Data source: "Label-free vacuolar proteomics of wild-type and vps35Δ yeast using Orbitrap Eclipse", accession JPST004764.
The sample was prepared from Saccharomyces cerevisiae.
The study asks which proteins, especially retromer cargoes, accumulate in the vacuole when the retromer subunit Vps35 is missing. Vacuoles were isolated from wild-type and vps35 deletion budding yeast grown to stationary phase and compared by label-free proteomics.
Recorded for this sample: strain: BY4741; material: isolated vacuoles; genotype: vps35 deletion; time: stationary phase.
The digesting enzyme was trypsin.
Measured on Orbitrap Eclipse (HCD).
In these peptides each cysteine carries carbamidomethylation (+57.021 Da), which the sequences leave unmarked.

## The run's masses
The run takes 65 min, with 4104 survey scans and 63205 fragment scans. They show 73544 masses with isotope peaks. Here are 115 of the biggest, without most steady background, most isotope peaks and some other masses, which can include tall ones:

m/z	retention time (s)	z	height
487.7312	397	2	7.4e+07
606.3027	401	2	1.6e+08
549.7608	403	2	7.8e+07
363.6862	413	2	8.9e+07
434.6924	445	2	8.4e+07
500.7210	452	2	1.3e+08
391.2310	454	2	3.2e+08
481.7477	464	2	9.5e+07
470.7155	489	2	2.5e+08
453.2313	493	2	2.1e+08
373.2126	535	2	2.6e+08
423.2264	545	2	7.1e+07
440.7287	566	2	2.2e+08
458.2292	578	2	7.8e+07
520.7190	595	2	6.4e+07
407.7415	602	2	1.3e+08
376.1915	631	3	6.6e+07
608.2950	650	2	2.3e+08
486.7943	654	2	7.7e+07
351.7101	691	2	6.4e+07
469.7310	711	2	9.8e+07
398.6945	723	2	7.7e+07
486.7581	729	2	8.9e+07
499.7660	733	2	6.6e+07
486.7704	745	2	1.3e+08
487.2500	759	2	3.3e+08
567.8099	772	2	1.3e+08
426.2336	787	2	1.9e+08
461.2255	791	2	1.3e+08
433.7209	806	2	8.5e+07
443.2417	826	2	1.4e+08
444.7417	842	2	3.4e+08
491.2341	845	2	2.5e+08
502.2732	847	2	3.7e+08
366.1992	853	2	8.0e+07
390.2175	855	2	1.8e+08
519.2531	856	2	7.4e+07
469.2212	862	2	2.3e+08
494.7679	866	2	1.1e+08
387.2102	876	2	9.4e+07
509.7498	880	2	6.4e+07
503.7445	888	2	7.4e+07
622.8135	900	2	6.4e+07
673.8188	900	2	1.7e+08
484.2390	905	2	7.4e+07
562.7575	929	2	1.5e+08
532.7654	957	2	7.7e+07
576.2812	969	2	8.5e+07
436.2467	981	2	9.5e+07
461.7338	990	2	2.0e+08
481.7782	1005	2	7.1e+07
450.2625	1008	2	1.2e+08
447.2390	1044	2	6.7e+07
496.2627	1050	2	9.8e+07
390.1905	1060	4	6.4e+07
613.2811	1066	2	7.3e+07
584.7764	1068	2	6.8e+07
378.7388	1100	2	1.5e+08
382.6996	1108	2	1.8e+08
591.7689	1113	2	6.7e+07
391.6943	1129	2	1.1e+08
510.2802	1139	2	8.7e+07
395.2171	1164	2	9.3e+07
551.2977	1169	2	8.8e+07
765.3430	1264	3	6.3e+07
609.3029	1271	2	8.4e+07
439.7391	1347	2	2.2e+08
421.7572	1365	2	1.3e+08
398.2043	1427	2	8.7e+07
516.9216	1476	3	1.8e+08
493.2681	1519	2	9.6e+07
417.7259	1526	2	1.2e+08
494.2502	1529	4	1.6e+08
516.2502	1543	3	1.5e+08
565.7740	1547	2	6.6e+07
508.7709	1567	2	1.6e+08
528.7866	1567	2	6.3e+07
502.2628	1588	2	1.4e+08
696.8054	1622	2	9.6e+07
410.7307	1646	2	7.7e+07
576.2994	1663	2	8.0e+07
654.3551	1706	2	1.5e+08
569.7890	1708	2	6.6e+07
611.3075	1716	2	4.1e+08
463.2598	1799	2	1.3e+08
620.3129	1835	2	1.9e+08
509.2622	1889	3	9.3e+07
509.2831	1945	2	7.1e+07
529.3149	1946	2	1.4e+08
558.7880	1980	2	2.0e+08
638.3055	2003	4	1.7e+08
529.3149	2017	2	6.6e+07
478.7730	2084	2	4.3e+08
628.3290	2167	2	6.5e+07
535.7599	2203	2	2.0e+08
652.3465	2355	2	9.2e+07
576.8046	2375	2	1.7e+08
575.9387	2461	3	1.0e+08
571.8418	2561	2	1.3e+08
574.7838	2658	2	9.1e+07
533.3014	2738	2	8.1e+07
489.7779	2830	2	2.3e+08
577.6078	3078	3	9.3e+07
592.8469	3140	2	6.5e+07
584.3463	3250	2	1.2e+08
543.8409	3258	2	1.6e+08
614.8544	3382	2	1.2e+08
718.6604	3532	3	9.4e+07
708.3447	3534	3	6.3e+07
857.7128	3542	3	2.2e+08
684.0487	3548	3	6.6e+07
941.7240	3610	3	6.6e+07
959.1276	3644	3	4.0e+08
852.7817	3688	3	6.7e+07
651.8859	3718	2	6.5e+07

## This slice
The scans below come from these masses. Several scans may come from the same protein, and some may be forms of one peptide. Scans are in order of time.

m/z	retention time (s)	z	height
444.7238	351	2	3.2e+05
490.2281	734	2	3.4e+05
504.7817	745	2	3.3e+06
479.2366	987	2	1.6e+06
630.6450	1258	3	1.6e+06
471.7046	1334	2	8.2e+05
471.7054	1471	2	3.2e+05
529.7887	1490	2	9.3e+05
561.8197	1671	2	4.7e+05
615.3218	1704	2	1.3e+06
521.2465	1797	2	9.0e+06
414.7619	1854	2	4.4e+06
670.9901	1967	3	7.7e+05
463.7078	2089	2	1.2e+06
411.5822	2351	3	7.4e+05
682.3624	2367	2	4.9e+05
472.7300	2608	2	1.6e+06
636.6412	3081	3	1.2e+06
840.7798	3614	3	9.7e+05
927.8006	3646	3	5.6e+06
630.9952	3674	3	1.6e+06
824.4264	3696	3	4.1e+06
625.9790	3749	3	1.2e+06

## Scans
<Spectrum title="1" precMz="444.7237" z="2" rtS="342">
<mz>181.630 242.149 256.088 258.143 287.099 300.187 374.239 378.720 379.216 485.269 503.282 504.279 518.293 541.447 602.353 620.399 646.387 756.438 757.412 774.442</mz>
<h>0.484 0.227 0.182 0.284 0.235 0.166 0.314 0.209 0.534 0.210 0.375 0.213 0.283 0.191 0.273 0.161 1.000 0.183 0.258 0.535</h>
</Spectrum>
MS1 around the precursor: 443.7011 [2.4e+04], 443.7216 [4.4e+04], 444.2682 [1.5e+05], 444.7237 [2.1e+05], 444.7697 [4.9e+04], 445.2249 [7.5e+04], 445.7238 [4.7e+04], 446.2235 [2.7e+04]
Candidates, best first:
* DGNVEVQK - 0.90
Source protein: Glutathione reductase (GLR1, P41921)
Ions assigned:
374.239	y(3)
503.282	y(4)
602.353	y(5)
287.099	b(3)
258.143	y(2)-NH3
485.269	y(4)-H2O

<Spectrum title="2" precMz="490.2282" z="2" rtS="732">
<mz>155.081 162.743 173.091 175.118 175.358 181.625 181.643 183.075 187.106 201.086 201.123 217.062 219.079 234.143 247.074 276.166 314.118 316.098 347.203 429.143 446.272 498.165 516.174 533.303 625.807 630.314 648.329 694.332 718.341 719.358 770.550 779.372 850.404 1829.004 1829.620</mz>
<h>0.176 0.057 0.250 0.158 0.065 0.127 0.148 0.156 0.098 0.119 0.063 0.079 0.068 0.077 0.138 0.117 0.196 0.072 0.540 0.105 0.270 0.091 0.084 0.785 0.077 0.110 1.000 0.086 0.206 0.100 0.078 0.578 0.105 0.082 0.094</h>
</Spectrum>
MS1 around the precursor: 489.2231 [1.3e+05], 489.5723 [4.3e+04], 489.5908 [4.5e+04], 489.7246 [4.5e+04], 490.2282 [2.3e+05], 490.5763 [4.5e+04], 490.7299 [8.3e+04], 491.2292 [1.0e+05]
Candidates, best first:
* EAMDSVATR - 0.99
Source protein: Phosphatidylethanolamine N-methyltransferase (CHO2, P05374)
Ions assigned:
175.118	y(1)
276.166	y(2)
347.203	y(3)
446.272	y(4)
533.303	y(5)
648.329	y(6)
779.372	y(7)
850.404	y(8)
201.086	b(2)
630.314	y(6)-H2O
183.075	b(2)-H2O
314.118	b(3)-H2O
429.143	b(4)-H2O
516.174	b(5)-H2O
173.091	a(2)
187.106	internal-SV
219.079	internal-MD-CO
247.074	internal-MD

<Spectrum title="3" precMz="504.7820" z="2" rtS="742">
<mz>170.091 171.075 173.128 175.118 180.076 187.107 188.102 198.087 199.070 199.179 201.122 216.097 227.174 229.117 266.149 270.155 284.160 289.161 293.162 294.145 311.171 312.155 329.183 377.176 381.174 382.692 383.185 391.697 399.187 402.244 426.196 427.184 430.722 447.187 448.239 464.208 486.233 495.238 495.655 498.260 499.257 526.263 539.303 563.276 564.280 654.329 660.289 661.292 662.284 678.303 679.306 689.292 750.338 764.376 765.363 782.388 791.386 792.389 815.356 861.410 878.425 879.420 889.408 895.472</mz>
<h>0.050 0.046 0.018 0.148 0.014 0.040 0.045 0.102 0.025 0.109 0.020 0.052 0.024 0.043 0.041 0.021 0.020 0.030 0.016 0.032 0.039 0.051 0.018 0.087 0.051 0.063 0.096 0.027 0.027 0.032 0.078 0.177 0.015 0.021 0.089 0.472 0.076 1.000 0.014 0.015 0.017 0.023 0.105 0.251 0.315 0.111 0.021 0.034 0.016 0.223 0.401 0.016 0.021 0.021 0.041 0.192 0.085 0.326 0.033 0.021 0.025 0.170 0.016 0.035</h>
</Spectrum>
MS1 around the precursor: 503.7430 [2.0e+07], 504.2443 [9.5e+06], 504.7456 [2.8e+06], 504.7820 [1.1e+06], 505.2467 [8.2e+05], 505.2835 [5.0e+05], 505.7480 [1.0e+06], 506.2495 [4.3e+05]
Candidates, best first:
* LLQDHINR - 0.99
Source protein: Protein translocation protein SEC63 (SEC63, P14906)
Ions assigned:
175.118	y(1)
289.161	y(2)
402.244	y(3)
539.303	y(4)
270.155	y(4)++
654.329	y(5)
782.388	y(6)
391.697	y(6)++
895.472	y(7)
448.239	y(7)++
227.174	b(2)
764.376	y(6)-H2O
765.363	y(6)-NH3
382.692	y(6)-H2O++
383.185	y(6)-NH3++
199.179	a(2)
Probably co-isolated: QSLDVSSDR/2 at m/z 503.74, with b(2) 216.097, b(3) 329.183, y(3) 377.176, y(4) 464.208, y(5) 563.276, y(6) 678.303, y(7) 791.386

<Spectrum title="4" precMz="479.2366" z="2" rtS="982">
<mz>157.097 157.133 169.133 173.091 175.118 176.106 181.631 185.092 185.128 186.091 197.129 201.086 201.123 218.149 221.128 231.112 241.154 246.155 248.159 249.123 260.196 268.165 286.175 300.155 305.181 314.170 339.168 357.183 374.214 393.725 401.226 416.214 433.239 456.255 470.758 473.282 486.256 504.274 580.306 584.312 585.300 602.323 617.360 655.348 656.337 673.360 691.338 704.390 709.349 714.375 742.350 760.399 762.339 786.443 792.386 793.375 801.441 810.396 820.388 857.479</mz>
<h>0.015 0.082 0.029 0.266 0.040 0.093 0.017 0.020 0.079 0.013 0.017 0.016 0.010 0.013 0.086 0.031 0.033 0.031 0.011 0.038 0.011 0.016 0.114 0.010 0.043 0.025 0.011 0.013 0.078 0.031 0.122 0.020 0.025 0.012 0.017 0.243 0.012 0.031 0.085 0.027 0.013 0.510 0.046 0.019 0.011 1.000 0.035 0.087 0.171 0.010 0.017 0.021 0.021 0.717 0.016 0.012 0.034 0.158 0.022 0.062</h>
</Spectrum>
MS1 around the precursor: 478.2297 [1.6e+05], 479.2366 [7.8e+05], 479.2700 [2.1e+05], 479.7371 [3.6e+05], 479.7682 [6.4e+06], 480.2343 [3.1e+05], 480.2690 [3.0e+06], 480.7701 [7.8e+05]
Candidates, best first:
* FTEFQGTK - 0.99
Source protein: GPI mannosyltransferase 2 subunit PGA1 (PGA1, P53896)
Ions assigned:
248.159	y(2)
305.181	y(3)
433.239	y(4)
580.306	y(5)
709.349	y(6)
810.396	y(7)
249.123	b(2)
416.214	y(4)-NH3
691.338	y(6)-H2O
792.386	y(7)-H2O
793.375	y(7)-NH3
231.112	b(2)-H2O
221.128	a(2)

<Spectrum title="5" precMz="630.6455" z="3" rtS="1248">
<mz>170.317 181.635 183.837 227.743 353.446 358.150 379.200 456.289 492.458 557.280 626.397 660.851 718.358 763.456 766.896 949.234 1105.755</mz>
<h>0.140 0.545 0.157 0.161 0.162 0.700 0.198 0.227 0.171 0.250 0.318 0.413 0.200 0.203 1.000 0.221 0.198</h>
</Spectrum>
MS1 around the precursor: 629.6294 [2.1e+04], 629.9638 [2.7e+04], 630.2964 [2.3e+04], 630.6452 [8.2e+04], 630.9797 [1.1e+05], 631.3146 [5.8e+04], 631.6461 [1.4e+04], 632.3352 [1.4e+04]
Candidates, best first:
* YGHPDGPQSTSHGIALPR - 0.90
Source protein: Protein translocation protein SEC63 (SEC63, P14906)
Ions assigned:
456.289	y(4)
626.397	y(6)
763.456	y(7)
660.851	y(13)++
718.358	y(14)++
766.896	y(15)++
557.280	y(16)+++
358.150	b(3)

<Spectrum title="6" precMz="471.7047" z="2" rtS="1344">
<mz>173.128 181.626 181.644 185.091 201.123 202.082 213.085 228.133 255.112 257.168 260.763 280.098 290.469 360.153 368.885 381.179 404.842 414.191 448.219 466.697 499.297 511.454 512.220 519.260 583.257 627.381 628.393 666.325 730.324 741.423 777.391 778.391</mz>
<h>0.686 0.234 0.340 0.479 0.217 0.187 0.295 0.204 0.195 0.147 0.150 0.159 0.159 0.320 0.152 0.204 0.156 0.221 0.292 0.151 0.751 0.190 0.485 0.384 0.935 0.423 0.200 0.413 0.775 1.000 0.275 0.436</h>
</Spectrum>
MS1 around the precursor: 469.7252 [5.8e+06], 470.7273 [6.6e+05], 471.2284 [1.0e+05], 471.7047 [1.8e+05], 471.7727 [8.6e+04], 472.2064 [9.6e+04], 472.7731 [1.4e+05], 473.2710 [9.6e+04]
Candidates, best first:
* DPFAMM(+15.99)SK - 0.95
Source protein: Protein translocation protein SEC63 (SEC63, P14906)
Ions assigned:
381.179	y(3)
512.220	y(4)
583.257	y(5)
730.324	y(6)
414.191	y(7)++
213.085	b(2)
360.153	b(3)
448.219	y(4)-CH4SO
519.260	y(5)-CH4SO
666.325	y(6)-CH4SO
185.091	a(2)

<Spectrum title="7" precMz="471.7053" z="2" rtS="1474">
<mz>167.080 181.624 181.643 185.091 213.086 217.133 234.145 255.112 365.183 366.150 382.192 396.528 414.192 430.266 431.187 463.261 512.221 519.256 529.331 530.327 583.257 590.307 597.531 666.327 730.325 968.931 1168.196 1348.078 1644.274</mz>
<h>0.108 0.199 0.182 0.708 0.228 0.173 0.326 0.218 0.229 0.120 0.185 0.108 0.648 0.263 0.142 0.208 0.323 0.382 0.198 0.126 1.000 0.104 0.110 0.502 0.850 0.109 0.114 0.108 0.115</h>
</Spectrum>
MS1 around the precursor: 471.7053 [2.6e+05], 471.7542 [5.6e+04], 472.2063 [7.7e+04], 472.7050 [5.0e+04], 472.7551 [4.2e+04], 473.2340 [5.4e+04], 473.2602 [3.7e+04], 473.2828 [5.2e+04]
Same precursor as scan 6, but 2 min later. A modification may sit on another residue here, which would move the fragments between the two sites. Shared peaks include that scan's b(2), y(4), y(5), y(6) and y(7)++.
Candidates, best first:
* DPFAM(+15.99)MSK - 0.85
* DPFAMM(+15.99)SK - 0.10
Localization is not certain.
Source protein: Protein translocation protein SEC63 (SEC63, P14906)
Ions assigned for the leading candidate:
234.145	y(2)
365.183	y(3)
512.221	y(4)
583.257	y(5)
730.325	y(6)
414.192	y(7)++
213.086	b(2)
431.187	b(4)
519.256	y(5)-CH4SO
666.327	y(6)-CH4SO
382.192	y(7)-CH4SO++
185.091	a(2)
366.150	internal-FAM(+15.99)

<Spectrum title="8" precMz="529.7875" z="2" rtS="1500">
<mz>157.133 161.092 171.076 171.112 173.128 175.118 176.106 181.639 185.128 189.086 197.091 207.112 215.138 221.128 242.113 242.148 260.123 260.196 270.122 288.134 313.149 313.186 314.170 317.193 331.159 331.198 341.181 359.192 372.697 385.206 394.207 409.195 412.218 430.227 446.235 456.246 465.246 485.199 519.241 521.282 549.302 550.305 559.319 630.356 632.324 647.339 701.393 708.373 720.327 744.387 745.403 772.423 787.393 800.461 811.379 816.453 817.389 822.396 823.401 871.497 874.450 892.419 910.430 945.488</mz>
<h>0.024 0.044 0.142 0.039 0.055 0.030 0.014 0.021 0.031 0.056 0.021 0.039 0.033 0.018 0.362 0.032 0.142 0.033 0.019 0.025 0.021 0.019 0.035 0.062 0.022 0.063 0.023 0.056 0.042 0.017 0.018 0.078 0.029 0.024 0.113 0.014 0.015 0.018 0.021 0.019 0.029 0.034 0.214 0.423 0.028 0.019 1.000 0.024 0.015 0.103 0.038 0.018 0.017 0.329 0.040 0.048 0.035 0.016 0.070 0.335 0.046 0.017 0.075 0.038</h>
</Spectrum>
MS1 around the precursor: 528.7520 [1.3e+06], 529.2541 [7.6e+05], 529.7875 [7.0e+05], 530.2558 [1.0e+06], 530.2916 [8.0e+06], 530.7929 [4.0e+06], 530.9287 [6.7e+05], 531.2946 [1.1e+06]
Candidates, best first:
* LAELIEQDK - 0.90
Source protein: Potassium-activated aldehyde dehydrogenase, mitochondrial (ALD4, P46367)
Ions assigned:
519.241	y(4)
260.123	y(4)++
632.324	y(5)
745.403	y(6)
874.450	y(7)
945.488	y(8)
185.128	b(2)
314.170	b(3)
157.133	a(2)

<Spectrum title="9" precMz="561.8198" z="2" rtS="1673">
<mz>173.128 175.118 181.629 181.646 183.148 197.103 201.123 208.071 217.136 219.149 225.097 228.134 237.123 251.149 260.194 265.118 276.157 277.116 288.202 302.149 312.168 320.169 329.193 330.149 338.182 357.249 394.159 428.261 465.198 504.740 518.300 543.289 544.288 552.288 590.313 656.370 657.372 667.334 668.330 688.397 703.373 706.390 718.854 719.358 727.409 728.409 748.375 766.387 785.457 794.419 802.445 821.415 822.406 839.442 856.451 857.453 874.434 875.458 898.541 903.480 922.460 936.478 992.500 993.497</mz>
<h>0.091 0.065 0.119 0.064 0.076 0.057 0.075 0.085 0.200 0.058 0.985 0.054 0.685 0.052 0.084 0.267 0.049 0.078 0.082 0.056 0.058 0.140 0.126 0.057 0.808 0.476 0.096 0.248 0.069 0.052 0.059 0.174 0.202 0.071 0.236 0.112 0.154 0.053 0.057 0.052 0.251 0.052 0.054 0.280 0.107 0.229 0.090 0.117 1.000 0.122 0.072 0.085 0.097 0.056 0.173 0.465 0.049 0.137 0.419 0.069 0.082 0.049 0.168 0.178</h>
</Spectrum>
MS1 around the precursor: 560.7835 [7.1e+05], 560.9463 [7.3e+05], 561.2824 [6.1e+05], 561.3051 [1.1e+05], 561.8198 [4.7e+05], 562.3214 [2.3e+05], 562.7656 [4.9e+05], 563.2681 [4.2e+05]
Candidates, best first:
* SHLPMTVPIK - 0.99
Source protein: Potassium-activated aldehyde dehydrogenase, mitochondrial (ALD4, P46367)
Ions assigned:
260.194	y(2)
357.249	y(3)
688.397	y(6)
785.457	y(7)
898.541	y(8)
518.300	y(9)++
225.097	b(2)
338.182	b(3)
766.387	b(7)
320.169	b(3)-H2O
748.375	b(7)-H2O
197.103	a(2)
330.149	internal-PMT

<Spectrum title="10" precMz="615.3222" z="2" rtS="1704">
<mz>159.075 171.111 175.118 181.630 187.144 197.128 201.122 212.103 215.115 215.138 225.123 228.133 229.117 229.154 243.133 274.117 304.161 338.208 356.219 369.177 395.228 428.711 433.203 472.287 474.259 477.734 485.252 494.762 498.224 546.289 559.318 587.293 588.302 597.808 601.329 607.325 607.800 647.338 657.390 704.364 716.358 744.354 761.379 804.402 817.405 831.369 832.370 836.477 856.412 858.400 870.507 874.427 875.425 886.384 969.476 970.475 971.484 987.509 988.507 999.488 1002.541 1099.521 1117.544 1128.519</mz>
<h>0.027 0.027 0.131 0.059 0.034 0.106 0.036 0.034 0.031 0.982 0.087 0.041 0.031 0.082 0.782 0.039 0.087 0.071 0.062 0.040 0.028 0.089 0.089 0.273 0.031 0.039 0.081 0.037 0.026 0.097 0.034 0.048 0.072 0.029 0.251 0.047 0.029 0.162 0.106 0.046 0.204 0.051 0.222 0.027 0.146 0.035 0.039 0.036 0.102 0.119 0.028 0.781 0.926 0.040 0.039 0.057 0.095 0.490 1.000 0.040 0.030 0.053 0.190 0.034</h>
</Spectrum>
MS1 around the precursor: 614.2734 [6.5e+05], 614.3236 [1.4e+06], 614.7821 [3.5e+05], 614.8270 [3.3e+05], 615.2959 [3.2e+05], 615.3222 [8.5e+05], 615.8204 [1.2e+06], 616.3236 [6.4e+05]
Candidates, best first:
* EILGTDEPTVR - 0.99
Source protein: Phosphoglucomutase 1 (PGM1, P33401)
Ions assigned:
175.118	y(1)
472.287	y(4)
601.329	y(5)
716.358	y(6)
817.405	y(7)
874.427	y(8)
987.509	y(9)
243.133	b(2)
356.219	b(3)
856.412	y(8)-H2O
428.711	y(8)-H2O++
970.475	y(9)-NH3
485.252	y(9)-H2O++
225.123	b(2)-H2O
338.208	b(3)-H2O
395.228	b(4)-H2O
215.138	a(2)
159.075	internal-GT
171.111	internal-LG
201.122	internal-TV
Probably co-isolated: IEINNTLEER/2 at m/z 615.82, with y(2) 304.161, y(3) 433.203, y(4) 546.289, y(5) 647.338, y(6) 761.379, y(7) 875.425, y(8) 988.507, y(9) 1117.544

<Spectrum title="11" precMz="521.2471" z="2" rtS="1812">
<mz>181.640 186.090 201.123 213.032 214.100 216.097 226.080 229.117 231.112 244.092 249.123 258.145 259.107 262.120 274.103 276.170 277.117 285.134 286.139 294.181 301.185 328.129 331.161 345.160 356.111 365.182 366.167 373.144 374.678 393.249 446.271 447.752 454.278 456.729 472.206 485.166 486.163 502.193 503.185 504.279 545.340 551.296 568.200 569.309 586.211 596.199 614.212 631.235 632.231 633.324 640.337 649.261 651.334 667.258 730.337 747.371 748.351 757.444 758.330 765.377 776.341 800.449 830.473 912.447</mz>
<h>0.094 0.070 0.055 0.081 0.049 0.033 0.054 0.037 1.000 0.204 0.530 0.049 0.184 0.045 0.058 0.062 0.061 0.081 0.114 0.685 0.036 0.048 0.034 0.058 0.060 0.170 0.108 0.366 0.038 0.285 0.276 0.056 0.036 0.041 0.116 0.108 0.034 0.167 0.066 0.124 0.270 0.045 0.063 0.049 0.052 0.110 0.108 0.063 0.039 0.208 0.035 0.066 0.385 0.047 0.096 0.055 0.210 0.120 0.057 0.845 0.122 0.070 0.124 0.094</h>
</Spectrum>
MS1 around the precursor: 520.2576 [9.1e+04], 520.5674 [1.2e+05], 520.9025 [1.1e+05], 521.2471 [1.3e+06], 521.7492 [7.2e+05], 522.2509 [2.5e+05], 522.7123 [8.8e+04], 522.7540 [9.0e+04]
Candidates, best first:
* EFNEEVFK - 0.99
Source protein: Protein translocation protein SEC63 (SEC63, P14906)
Ions assigned:
294.181	y(2)
393.249	y(3)
651.334	y(5)
765.377	y(6)
912.447	y(7)
456.729	y(7)++
277.117	b(2)
276.170	y(2)-H2O
504.279	y(4)-H2O
633.324	y(5)-H2O
747.371	y(6)-H2O
748.351	y(6)-NH3
374.678	y(6)-NH3++
259.107	b(2)-H2O
502.193	b(4)-H2O
631.235	b(5)-H2O
249.123	a(2)
201.123	internal-EV-CO
216.097	internal-NE-CO
226.080	internal-NE-H2O
229.117	internal-EV
244.092	internal-NE
262.120	internal-FN
472.206	internal-NEEV

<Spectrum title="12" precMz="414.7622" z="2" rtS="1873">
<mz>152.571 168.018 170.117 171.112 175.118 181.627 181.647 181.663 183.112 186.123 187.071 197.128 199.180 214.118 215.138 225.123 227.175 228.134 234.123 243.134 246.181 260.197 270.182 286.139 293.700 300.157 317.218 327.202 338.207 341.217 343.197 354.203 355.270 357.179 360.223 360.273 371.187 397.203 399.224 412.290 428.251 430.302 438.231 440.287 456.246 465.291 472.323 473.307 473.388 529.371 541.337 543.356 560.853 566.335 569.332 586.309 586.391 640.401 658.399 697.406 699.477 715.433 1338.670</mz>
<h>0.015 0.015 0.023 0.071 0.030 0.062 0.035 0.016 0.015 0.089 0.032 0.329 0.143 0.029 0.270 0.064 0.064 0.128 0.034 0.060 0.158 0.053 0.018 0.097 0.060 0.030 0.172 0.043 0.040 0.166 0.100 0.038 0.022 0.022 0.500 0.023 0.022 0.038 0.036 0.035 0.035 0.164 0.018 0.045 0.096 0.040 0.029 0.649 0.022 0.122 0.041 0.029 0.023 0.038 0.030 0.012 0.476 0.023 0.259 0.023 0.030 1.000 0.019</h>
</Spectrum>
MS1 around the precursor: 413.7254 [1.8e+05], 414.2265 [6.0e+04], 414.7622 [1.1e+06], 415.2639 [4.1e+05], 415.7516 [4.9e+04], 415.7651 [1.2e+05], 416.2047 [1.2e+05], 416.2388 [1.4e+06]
Candidates, best first:
* IGEVLGIK - 0.99
Source protein: Protein translocation protein SEC63 (SEC63, P14906)
Ions assigned:
260.197	y(2)
317.218	y(3)
430.302	y(4)
529.371	y(5)
715.433	y(7)
171.112	b(2)
300.157	b(3)
399.224	b(4)
569.332	b(6)
412.290	y(4)-H2O
640.401	y(6)-H2O
541.337	a(6)
270.182	internal-VLG
286.139	internal-GEV

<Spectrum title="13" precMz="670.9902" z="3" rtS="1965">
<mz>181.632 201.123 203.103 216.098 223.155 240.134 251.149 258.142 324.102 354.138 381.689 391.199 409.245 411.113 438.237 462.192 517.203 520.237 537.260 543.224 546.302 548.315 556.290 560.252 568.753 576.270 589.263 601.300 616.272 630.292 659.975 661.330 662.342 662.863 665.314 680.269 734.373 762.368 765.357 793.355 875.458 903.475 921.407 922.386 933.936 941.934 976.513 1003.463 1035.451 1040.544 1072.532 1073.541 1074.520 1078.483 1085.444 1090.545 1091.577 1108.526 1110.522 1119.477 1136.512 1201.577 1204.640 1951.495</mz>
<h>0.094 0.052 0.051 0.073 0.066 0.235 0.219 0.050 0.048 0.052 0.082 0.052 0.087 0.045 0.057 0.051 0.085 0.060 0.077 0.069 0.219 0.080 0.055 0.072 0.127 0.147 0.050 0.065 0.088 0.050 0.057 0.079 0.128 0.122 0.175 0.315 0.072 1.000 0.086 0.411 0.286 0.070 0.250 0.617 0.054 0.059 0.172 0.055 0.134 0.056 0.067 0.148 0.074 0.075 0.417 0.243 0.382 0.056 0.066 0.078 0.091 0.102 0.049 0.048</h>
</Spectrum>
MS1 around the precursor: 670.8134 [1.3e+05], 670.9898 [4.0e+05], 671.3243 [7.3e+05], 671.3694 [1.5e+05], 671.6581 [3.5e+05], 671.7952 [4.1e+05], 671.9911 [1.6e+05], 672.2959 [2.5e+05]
Candidates, best first:
* KFDECIQNTITDHYVK - 0.99
Source protein: Glutathione reductase (GLR1, P41921)
Ions assigned:
409.245	y(3)
546.302	y(4)
661.330	y(5)
762.368	y(6)
381.689	y(6)++
875.458	y(7)
438.237	y(7)++
976.513	y(8)
1090.545	y(9)
941.934	y(15)++
391.199	b(3)
520.237	b(4)
680.269	b(5)
793.355	b(6)
921.407	b(7)
1035.451	b(8)
1136.512	b(9)
568.753	b(9)++
1072.532	y(9)-H2O
1073.541	y(9)-NH3
537.260	y(9)-NH3++
1201.577	y(10)-NH3
601.300	y(10)-NH3++
1119.477	b(9)-NH3
560.252	b(9)-NH3++
765.357	a(6)
665.314	prec-NH3+++
216.098	internal-NT
354.138	internal-TDH
517.203	internal-TDHY

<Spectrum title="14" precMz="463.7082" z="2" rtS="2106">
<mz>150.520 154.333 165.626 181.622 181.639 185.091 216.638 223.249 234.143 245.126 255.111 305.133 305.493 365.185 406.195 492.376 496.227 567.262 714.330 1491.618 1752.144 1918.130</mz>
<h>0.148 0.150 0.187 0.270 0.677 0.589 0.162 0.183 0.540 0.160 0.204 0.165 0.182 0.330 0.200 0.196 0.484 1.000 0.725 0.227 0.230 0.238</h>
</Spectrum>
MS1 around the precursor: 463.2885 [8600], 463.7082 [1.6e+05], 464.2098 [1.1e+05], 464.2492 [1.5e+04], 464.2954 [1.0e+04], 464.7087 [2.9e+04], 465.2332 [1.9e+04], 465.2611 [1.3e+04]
Relative to scan 6, this peptide measures about 15.99 Da lighter. Shifted by that mass, divided by the ion's charge: that scan's y(3) to 365.185, y(4) to 496.227, y(5) to 567.262, y(6) to 714.330, y(7)++ to 406.195.
Candidates, best first:
* DPFAMMSK - 0.99
Source protein: Protein translocation protein SEC63 (SEC63, P14906)
Ions assigned:
234.143	y(2)
365.185	y(3)
496.227	y(4)
567.262	y(5)
714.330	y(6)
406.195	y(7)++
185.091	a(2)
245.126	internal-PF

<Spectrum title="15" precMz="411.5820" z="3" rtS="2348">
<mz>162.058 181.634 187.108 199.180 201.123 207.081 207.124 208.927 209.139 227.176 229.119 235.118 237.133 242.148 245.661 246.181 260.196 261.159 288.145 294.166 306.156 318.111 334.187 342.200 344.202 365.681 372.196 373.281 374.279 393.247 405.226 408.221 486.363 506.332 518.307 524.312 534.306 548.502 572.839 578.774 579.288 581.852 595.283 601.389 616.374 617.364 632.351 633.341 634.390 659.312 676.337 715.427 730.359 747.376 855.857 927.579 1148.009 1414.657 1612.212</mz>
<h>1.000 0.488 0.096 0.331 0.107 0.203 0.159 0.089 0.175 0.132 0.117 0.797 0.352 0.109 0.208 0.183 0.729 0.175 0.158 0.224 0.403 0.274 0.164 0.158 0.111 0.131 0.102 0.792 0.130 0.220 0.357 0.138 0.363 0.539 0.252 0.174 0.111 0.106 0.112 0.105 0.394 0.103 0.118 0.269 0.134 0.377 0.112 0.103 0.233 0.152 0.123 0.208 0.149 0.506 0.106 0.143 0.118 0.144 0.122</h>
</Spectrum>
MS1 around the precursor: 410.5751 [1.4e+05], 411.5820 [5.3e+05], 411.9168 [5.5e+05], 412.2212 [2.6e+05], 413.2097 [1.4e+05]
Candidates, best first:
* APHVLNDLLLK - 0.99
Source protein: GPI mannosyltransferase 2 subunit PGA1 (PGA1, P53896)
Ions assigned:
260.196	y(2)
373.281	y(3)
486.363	y(4)
601.389	y(5)
715.427	y(6)
927.579	y(8)
306.156	b(3)
405.226	b(4)
518.307	b(5)
632.351	b(6)
747.376	b(7)
524.312	y(9)-NH3++
572.839	y(10)-NH3++
288.145	b(3)-H2O
365.681	b(7)-NH3++
334.187	internal-PHV
342.200	internal-DLL
676.337	internal-PHVLND

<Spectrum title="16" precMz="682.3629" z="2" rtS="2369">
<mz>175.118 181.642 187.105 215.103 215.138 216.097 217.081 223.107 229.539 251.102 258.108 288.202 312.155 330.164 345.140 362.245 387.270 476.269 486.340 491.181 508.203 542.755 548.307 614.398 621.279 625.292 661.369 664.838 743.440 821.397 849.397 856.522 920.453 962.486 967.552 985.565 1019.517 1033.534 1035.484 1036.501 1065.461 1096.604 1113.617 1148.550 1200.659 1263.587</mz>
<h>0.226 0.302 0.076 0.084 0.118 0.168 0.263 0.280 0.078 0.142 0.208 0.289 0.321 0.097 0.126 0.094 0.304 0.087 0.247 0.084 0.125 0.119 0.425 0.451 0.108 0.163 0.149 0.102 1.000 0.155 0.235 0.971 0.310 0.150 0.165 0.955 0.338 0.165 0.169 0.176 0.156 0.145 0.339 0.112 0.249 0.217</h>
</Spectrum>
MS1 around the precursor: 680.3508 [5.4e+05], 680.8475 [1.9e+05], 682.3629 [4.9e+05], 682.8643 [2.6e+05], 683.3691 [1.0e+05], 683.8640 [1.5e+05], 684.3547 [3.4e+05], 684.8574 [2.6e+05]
Candidates, best first:
* YSQELEQVVLR - 0.99
Source protein: Retrograde regulation protein 2 (RTG2, P32608)
Ions assigned:
175.118	y(1)
288.202	y(2)
387.270	y(3)
486.340	y(4)
614.398	y(5)
743.440	y(6)
856.522	y(7)
985.565	y(8)
1113.617	y(9)
1200.659	y(10)
251.102	b(2)
508.203	b(4)
967.552	y(8)-H2O
1096.604	y(9)-NH3
548.307	y(9)-H2O++
491.181	b(4)-NH3
223.107	a(2)
216.097	internal-SQ
258.108	internal-QE
345.140	internal-SQE

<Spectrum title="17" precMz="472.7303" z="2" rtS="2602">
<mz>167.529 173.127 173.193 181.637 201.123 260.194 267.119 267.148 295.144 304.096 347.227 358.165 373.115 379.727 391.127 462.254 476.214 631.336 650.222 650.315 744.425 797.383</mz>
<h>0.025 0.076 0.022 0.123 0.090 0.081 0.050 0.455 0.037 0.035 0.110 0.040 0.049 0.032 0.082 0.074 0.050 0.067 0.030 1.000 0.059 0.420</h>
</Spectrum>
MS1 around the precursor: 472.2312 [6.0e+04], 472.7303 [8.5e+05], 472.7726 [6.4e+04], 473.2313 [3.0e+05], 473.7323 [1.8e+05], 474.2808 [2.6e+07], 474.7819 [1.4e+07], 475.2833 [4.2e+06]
Candidates, best first:
* FFGMDSLK - 0.99
Source protein: Phosphatidylethanolamine N-methyltransferase (CHO2, P05374)
Ions assigned:
260.194	y(2)
347.227	y(3)
462.254	y(4)
650.315	y(6)
797.383	y(7)
295.144	b(2)
267.148	a(2)
173.127	internal-SL-CO
201.123	internal-SL
304.096	internal-GMD
391.127	internal-GMDS

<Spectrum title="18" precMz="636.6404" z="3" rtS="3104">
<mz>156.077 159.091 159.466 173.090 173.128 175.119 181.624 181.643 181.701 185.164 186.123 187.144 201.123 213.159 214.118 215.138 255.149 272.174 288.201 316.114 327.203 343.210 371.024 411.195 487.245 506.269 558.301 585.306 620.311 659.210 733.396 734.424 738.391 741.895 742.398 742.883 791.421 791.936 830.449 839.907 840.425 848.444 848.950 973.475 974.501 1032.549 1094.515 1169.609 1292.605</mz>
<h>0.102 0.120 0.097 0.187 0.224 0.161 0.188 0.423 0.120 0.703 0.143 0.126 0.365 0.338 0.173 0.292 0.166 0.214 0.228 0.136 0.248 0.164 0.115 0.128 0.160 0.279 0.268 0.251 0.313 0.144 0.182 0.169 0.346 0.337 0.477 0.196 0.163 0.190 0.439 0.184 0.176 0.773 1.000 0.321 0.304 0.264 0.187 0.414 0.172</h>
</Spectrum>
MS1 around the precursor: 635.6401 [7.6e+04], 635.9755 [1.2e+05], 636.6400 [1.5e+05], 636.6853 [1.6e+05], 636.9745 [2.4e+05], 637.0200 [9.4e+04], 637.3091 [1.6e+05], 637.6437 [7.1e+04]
Candidates, best first: no peptide assigned

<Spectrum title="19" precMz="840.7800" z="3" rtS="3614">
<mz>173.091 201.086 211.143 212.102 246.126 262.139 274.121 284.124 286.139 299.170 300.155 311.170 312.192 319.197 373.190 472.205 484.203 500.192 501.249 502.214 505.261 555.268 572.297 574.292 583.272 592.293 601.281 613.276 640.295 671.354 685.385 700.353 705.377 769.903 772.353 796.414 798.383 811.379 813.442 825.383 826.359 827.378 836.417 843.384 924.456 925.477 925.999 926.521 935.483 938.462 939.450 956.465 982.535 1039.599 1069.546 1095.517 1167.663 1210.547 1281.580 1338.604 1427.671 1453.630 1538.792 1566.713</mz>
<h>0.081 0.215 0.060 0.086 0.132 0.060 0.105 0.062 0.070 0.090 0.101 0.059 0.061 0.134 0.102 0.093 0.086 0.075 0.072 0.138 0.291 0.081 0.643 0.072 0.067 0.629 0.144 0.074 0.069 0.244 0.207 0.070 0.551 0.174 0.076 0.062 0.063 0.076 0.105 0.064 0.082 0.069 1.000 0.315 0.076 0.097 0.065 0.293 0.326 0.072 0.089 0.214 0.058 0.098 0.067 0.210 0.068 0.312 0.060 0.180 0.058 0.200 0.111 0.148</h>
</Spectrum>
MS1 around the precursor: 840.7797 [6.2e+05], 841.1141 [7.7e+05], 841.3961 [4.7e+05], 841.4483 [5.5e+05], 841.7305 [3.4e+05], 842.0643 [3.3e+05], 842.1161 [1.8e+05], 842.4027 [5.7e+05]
Candidates, best first:
* CIVQAVPLTPNCQILQLPNVDK - 0.99
Source protein: Protein translocation protein SEC63 (SEC63, P14906)
Ions assigned:
262.139	y(2)
685.385	y(6)
813.442	y(7)
926.521	y(8)
1039.599	y(9)
1167.663	y(10)
1538.792	y(13)
769.903	y(13)++
274.121	b(2)
373.190	b(3)
501.249	b(4)
671.354	b(6)
982.535	b(9)
796.414	y(7)-NH3
555.268	b(5)-NH3
246.126	a(2)
299.170	internal-VQA
311.170	internal-PNV
312.192	internal-PLT
500.192	internal-PNCQ
613.276	internal-PNCQI

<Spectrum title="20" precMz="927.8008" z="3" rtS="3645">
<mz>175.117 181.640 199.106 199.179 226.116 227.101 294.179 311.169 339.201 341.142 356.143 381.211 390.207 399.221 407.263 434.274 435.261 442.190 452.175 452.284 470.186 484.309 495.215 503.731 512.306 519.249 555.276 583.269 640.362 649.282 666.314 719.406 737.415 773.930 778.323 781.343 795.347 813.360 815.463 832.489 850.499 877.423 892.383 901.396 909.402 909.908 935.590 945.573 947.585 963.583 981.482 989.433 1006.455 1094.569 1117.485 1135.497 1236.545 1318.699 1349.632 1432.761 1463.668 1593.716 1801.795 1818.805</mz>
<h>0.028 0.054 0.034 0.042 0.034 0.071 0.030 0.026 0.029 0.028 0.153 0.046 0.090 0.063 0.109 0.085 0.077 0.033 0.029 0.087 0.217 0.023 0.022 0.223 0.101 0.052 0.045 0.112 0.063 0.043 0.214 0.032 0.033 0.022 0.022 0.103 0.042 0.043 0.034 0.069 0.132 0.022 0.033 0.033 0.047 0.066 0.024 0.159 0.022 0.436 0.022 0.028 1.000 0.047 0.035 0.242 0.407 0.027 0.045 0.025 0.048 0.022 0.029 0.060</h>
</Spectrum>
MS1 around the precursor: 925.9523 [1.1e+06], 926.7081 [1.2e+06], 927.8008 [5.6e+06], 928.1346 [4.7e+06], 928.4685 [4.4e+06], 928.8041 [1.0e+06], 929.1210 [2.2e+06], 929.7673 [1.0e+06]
Candidates, best first:
* QPLIPTSLIPEENLTEPQDFESQR - 0.99
Source protein: Protein translocation protein SEC63 (SEC63, P14906)
Ions assigned:
175.117	y(1)
390.207	y(3)
519.249	y(4)
666.314	y(5)
781.343	y(6)
909.402	y(7)
1006.455	y(8)
503.731	y(8)++
1135.497	y(9)
1236.545	y(10)
1349.632	y(11)
1463.668	y(12)
1818.805	y(15)
909.908	y(15)++
226.116	b(2)
339.201	b(3)
452.284	b(4)
737.415	b(7)
850.499	b(8)
963.583	b(9)
1432.761	b(13)
892.383	y(7)-NH3
989.433	y(8)-NH3
495.215	y(8)-NH3++
1117.485	y(9)-H2O
901.396	y(15)-NH3++
434.274	b(4)-H2O
435.261	b(4)-NH3
719.406	b(7)-H2O
832.489	b(8)-H2O
945.573	b(9)-H2O
935.590	a(9)
199.106	internal-PT
227.101	internal-PE
341.142	internal-PQD
356.143	internal-PEE
399.221	internal-IPTS
470.186	internal-PEEN
512.306	internal-PTSLI
583.269	internal-PEENL

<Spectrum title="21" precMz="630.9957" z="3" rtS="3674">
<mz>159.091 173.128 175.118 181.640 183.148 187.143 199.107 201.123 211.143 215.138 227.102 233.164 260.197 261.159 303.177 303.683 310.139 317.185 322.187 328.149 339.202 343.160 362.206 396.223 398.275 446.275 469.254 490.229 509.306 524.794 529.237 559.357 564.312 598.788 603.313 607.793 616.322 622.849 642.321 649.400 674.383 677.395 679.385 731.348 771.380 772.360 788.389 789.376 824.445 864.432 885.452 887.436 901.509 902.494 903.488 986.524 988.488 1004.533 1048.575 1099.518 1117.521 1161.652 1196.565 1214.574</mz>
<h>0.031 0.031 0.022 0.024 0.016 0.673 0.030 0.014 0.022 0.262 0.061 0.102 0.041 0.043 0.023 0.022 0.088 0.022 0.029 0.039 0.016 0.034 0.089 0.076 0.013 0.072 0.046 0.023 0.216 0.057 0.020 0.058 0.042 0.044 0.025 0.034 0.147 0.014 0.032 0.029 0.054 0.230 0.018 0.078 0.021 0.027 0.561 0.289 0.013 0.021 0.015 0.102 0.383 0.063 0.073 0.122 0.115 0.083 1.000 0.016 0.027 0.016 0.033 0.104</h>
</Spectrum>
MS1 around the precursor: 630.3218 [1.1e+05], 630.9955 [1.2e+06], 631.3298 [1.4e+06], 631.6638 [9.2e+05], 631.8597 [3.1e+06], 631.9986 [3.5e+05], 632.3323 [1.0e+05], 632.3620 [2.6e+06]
Candidates, best first:
* IPLGQPAPETVGDFFFR - 0.99
Source protein: Protein translocation protein SEC63 (SEC63, P14906)
Ions assigned:
175.118	y(1)
322.187	y(2)
469.254	y(3)
616.322	y(4)
731.348	y(5)
887.436	y(7)
988.488	y(8)
1117.521	y(9)
1214.574	y(10)
607.793	y(10)++
211.143	b(2)
509.306	b(5)
677.395	b(7)
903.488	b(9)
1004.533	b(10)
1099.518	y(9)-H2O
1196.565	y(10)-H2O
598.788	y(10)-H2O++
986.524	b(10)-H2O
183.148	a(2)
649.400	a(7)
310.139	internal-PET-H2O
328.149	internal-PET
396.223	internal-PLGQ
564.312	internal-PLGQPA

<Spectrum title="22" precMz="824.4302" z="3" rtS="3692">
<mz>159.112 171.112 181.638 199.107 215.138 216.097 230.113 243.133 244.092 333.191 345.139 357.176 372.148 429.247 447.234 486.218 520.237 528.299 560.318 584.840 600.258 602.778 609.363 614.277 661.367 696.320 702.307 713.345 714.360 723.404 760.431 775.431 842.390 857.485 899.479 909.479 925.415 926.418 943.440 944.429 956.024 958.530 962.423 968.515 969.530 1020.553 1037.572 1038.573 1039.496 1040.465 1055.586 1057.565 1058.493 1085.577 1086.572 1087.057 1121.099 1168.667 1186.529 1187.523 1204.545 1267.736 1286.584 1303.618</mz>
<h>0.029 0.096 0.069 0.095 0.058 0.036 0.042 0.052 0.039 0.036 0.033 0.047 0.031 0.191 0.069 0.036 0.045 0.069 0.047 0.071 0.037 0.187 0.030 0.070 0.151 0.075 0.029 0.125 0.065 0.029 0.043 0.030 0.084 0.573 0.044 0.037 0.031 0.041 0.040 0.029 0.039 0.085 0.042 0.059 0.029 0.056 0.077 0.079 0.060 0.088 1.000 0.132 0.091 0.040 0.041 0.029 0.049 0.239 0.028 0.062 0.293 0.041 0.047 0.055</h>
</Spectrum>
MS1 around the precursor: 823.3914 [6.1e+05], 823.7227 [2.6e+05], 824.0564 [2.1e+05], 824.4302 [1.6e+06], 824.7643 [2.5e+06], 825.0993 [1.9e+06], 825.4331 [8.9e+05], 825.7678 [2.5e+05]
Candidates, best first:
* IENEQVETNFVLPTPVTLNWK - 0.99
Source protein: Phosphatidylethanolamine N-methyltransferase (CHO2, P05374)
Ions assigned:
333.191	y(2)
447.234	y(3)
560.318	y(4)
661.367	y(5)
760.431	y(6)
857.485	y(7)
429.247	y(7)++
958.530	y(8)
1055.586	y(9)
528.299	y(9)++
1168.667	y(10)
584.840	y(10)++
1267.736	y(11)
243.133	b(2)
357.176	b(3)
486.218	b(4)
614.277	b(5)
713.345	b(6)
842.390	b(7)
943.440	b(8)
1204.545	b(10)
1303.618	b(11)
1037.572	y(9)-H2O
696.320	b(6)-NH3
925.415	b(8)-H2O
1186.529	b(10)-H2O
1187.523	b(10)-NH3
1286.584	b(11)-NH3
215.138	a(2)
171.112	internal-PT-CO
199.107	internal-PT
216.097	internal-TN
244.092	internal-EN
345.139	internal-ETN
372.148	internal-NEQ
609.363	internal-PTPVTL
1038.573	y(9)-H2O M+1

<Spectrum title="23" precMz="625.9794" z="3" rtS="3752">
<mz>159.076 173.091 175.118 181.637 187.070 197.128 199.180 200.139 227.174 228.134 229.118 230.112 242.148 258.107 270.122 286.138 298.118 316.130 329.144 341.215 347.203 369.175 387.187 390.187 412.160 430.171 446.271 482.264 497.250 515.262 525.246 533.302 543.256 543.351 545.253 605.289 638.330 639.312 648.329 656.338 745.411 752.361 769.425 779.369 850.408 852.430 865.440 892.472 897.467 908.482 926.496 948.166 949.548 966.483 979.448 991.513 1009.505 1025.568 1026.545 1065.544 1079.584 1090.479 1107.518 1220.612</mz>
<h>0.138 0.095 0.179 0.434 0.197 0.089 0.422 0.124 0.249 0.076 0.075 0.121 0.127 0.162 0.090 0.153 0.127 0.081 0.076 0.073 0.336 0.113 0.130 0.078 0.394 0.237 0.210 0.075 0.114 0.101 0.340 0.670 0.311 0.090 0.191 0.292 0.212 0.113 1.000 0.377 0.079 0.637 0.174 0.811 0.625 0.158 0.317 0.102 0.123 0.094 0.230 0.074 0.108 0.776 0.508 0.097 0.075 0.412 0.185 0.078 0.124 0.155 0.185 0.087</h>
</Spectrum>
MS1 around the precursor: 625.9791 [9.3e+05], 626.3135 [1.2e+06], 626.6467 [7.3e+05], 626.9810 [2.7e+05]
Relative to scan 2, this peptide measures about 896.47 Da heavier. The peaks in common include that scan's y(1), y(3), y(4), y(5), y(6), y(7) and y(8).
Candidates, best first:
* EWNILIQEAMDSVATR - 0.99
Source protein: Phosphatidylethanolamine N-methyltransferase (CHO2, P05374)
Ions assigned:
175.118	y(1)
347.203	y(3)
446.271	y(4)
533.302	y(5)
648.329	y(6)
779.369	y(7)
390.187	y(7)++
850.408	y(8)
979.448	y(9)
1107.518	y(10)
316.130	b(2)
430.171	b(3)
543.256	b(4)
656.338	b(5)
769.425	b(6)
897.467	b(7)
1090.479	y(10)-NH3
545.253	y(10)-H2O++
865.440	y(15)-NH3++
298.118	b(2)-H2O
412.160	b(3)-H2O
525.246	b(4)-H2O
638.330	b(5)-H2O
639.312	b(5)-NH3
1009.505	b(8)-NH3
515.262	a(4)
173.091	internal-AT
199.180	internal-IL-CO
200.139	internal-NI-CO
227.174	internal-IL
228.134	internal-NI
230.112	internal-QE-CO
242.148	internal-IQ
258.107	internal-QE
329.144	internal-QEA
341.215	internal-NIL

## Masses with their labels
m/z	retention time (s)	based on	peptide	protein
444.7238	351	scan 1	DGNVEVQK	GLR1
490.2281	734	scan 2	EAMDSVATR	CHO2
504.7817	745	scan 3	LLQDHINR	SEC63
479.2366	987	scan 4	FTEFQGTK	PGA1
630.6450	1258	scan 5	YGHPDGPQSTSHGIALPR	SEC63
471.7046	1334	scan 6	DPFAMM(+15.99)SK	SEC63
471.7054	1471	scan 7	DPFAM(+15.99)MSK (site uncertain)	SEC63
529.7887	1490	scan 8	LAELIEQDK	ALD4
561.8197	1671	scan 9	SHLPMTVPIK	ALD4
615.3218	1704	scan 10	EILGTDEPTVR	PGM1
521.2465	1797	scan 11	EFNEEVFK	SEC63
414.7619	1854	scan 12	IGEVLGIK	SEC63
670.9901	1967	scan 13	KFDECIQNTITDHYVK	GLR1
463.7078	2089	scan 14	DPFAMMSK	SEC63
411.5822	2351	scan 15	APHVLNDLLLK	PGA1
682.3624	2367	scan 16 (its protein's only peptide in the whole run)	YSQELEQVVLR	RTG2 (rests on one peptide)
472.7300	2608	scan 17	FFGMDSLK	CHO2
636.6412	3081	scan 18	unlabelled	-
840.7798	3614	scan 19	CIVQAVPLTPNCQILQLPNVDK	SEC63
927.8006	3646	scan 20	QPLIPTSLIPEENLTEPQDFESQR	SEC63
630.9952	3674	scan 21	IPLGQPAPETVGDFFFR	SEC63
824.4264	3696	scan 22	IENEQVETNFVLPTPVTLNWK	CHO2
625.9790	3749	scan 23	EWNILIQEAMDSVATR	CHO2

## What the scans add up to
- Scans 1 and 13: 2 peptides of Glutathione reductase (GLR1, P41921). These scans cover residues 144-151 and 235-250 of its 483 residues.
- Scans 2, 17, 22 and 23: 4 peptides of Phosphatidylethanolamine N-methyltransferase (CHO2, P05374). These scans cover residues 635-650, 659-679 and 821-828 of its 869 residues.
- Scans 3, 5, 6, 7, 11, 12, 14, 19, 20 and 21: 8 peptides of Protein translocation protein SEC63 (SEC63, P14906). These scans cover residues 53-60, 195-212, 305-312, 358-379, 403-410, 462-493 and 573-589 of its 663 residues.
- Scans 4 and 15: 2 peptides of GPI mannosyltransferase 2 subunit PGA1 (PGA1, P53896). These scans cover residues 120-127 and 187-197 of its 198 residues.
- Scans 8 and 9: 2 peptides of Potassium-activated aldehyde dehydrogenase, mitochondrial (ALD4, P46367). These scans cover residues 25-34 and 115-123 of its 519 residues.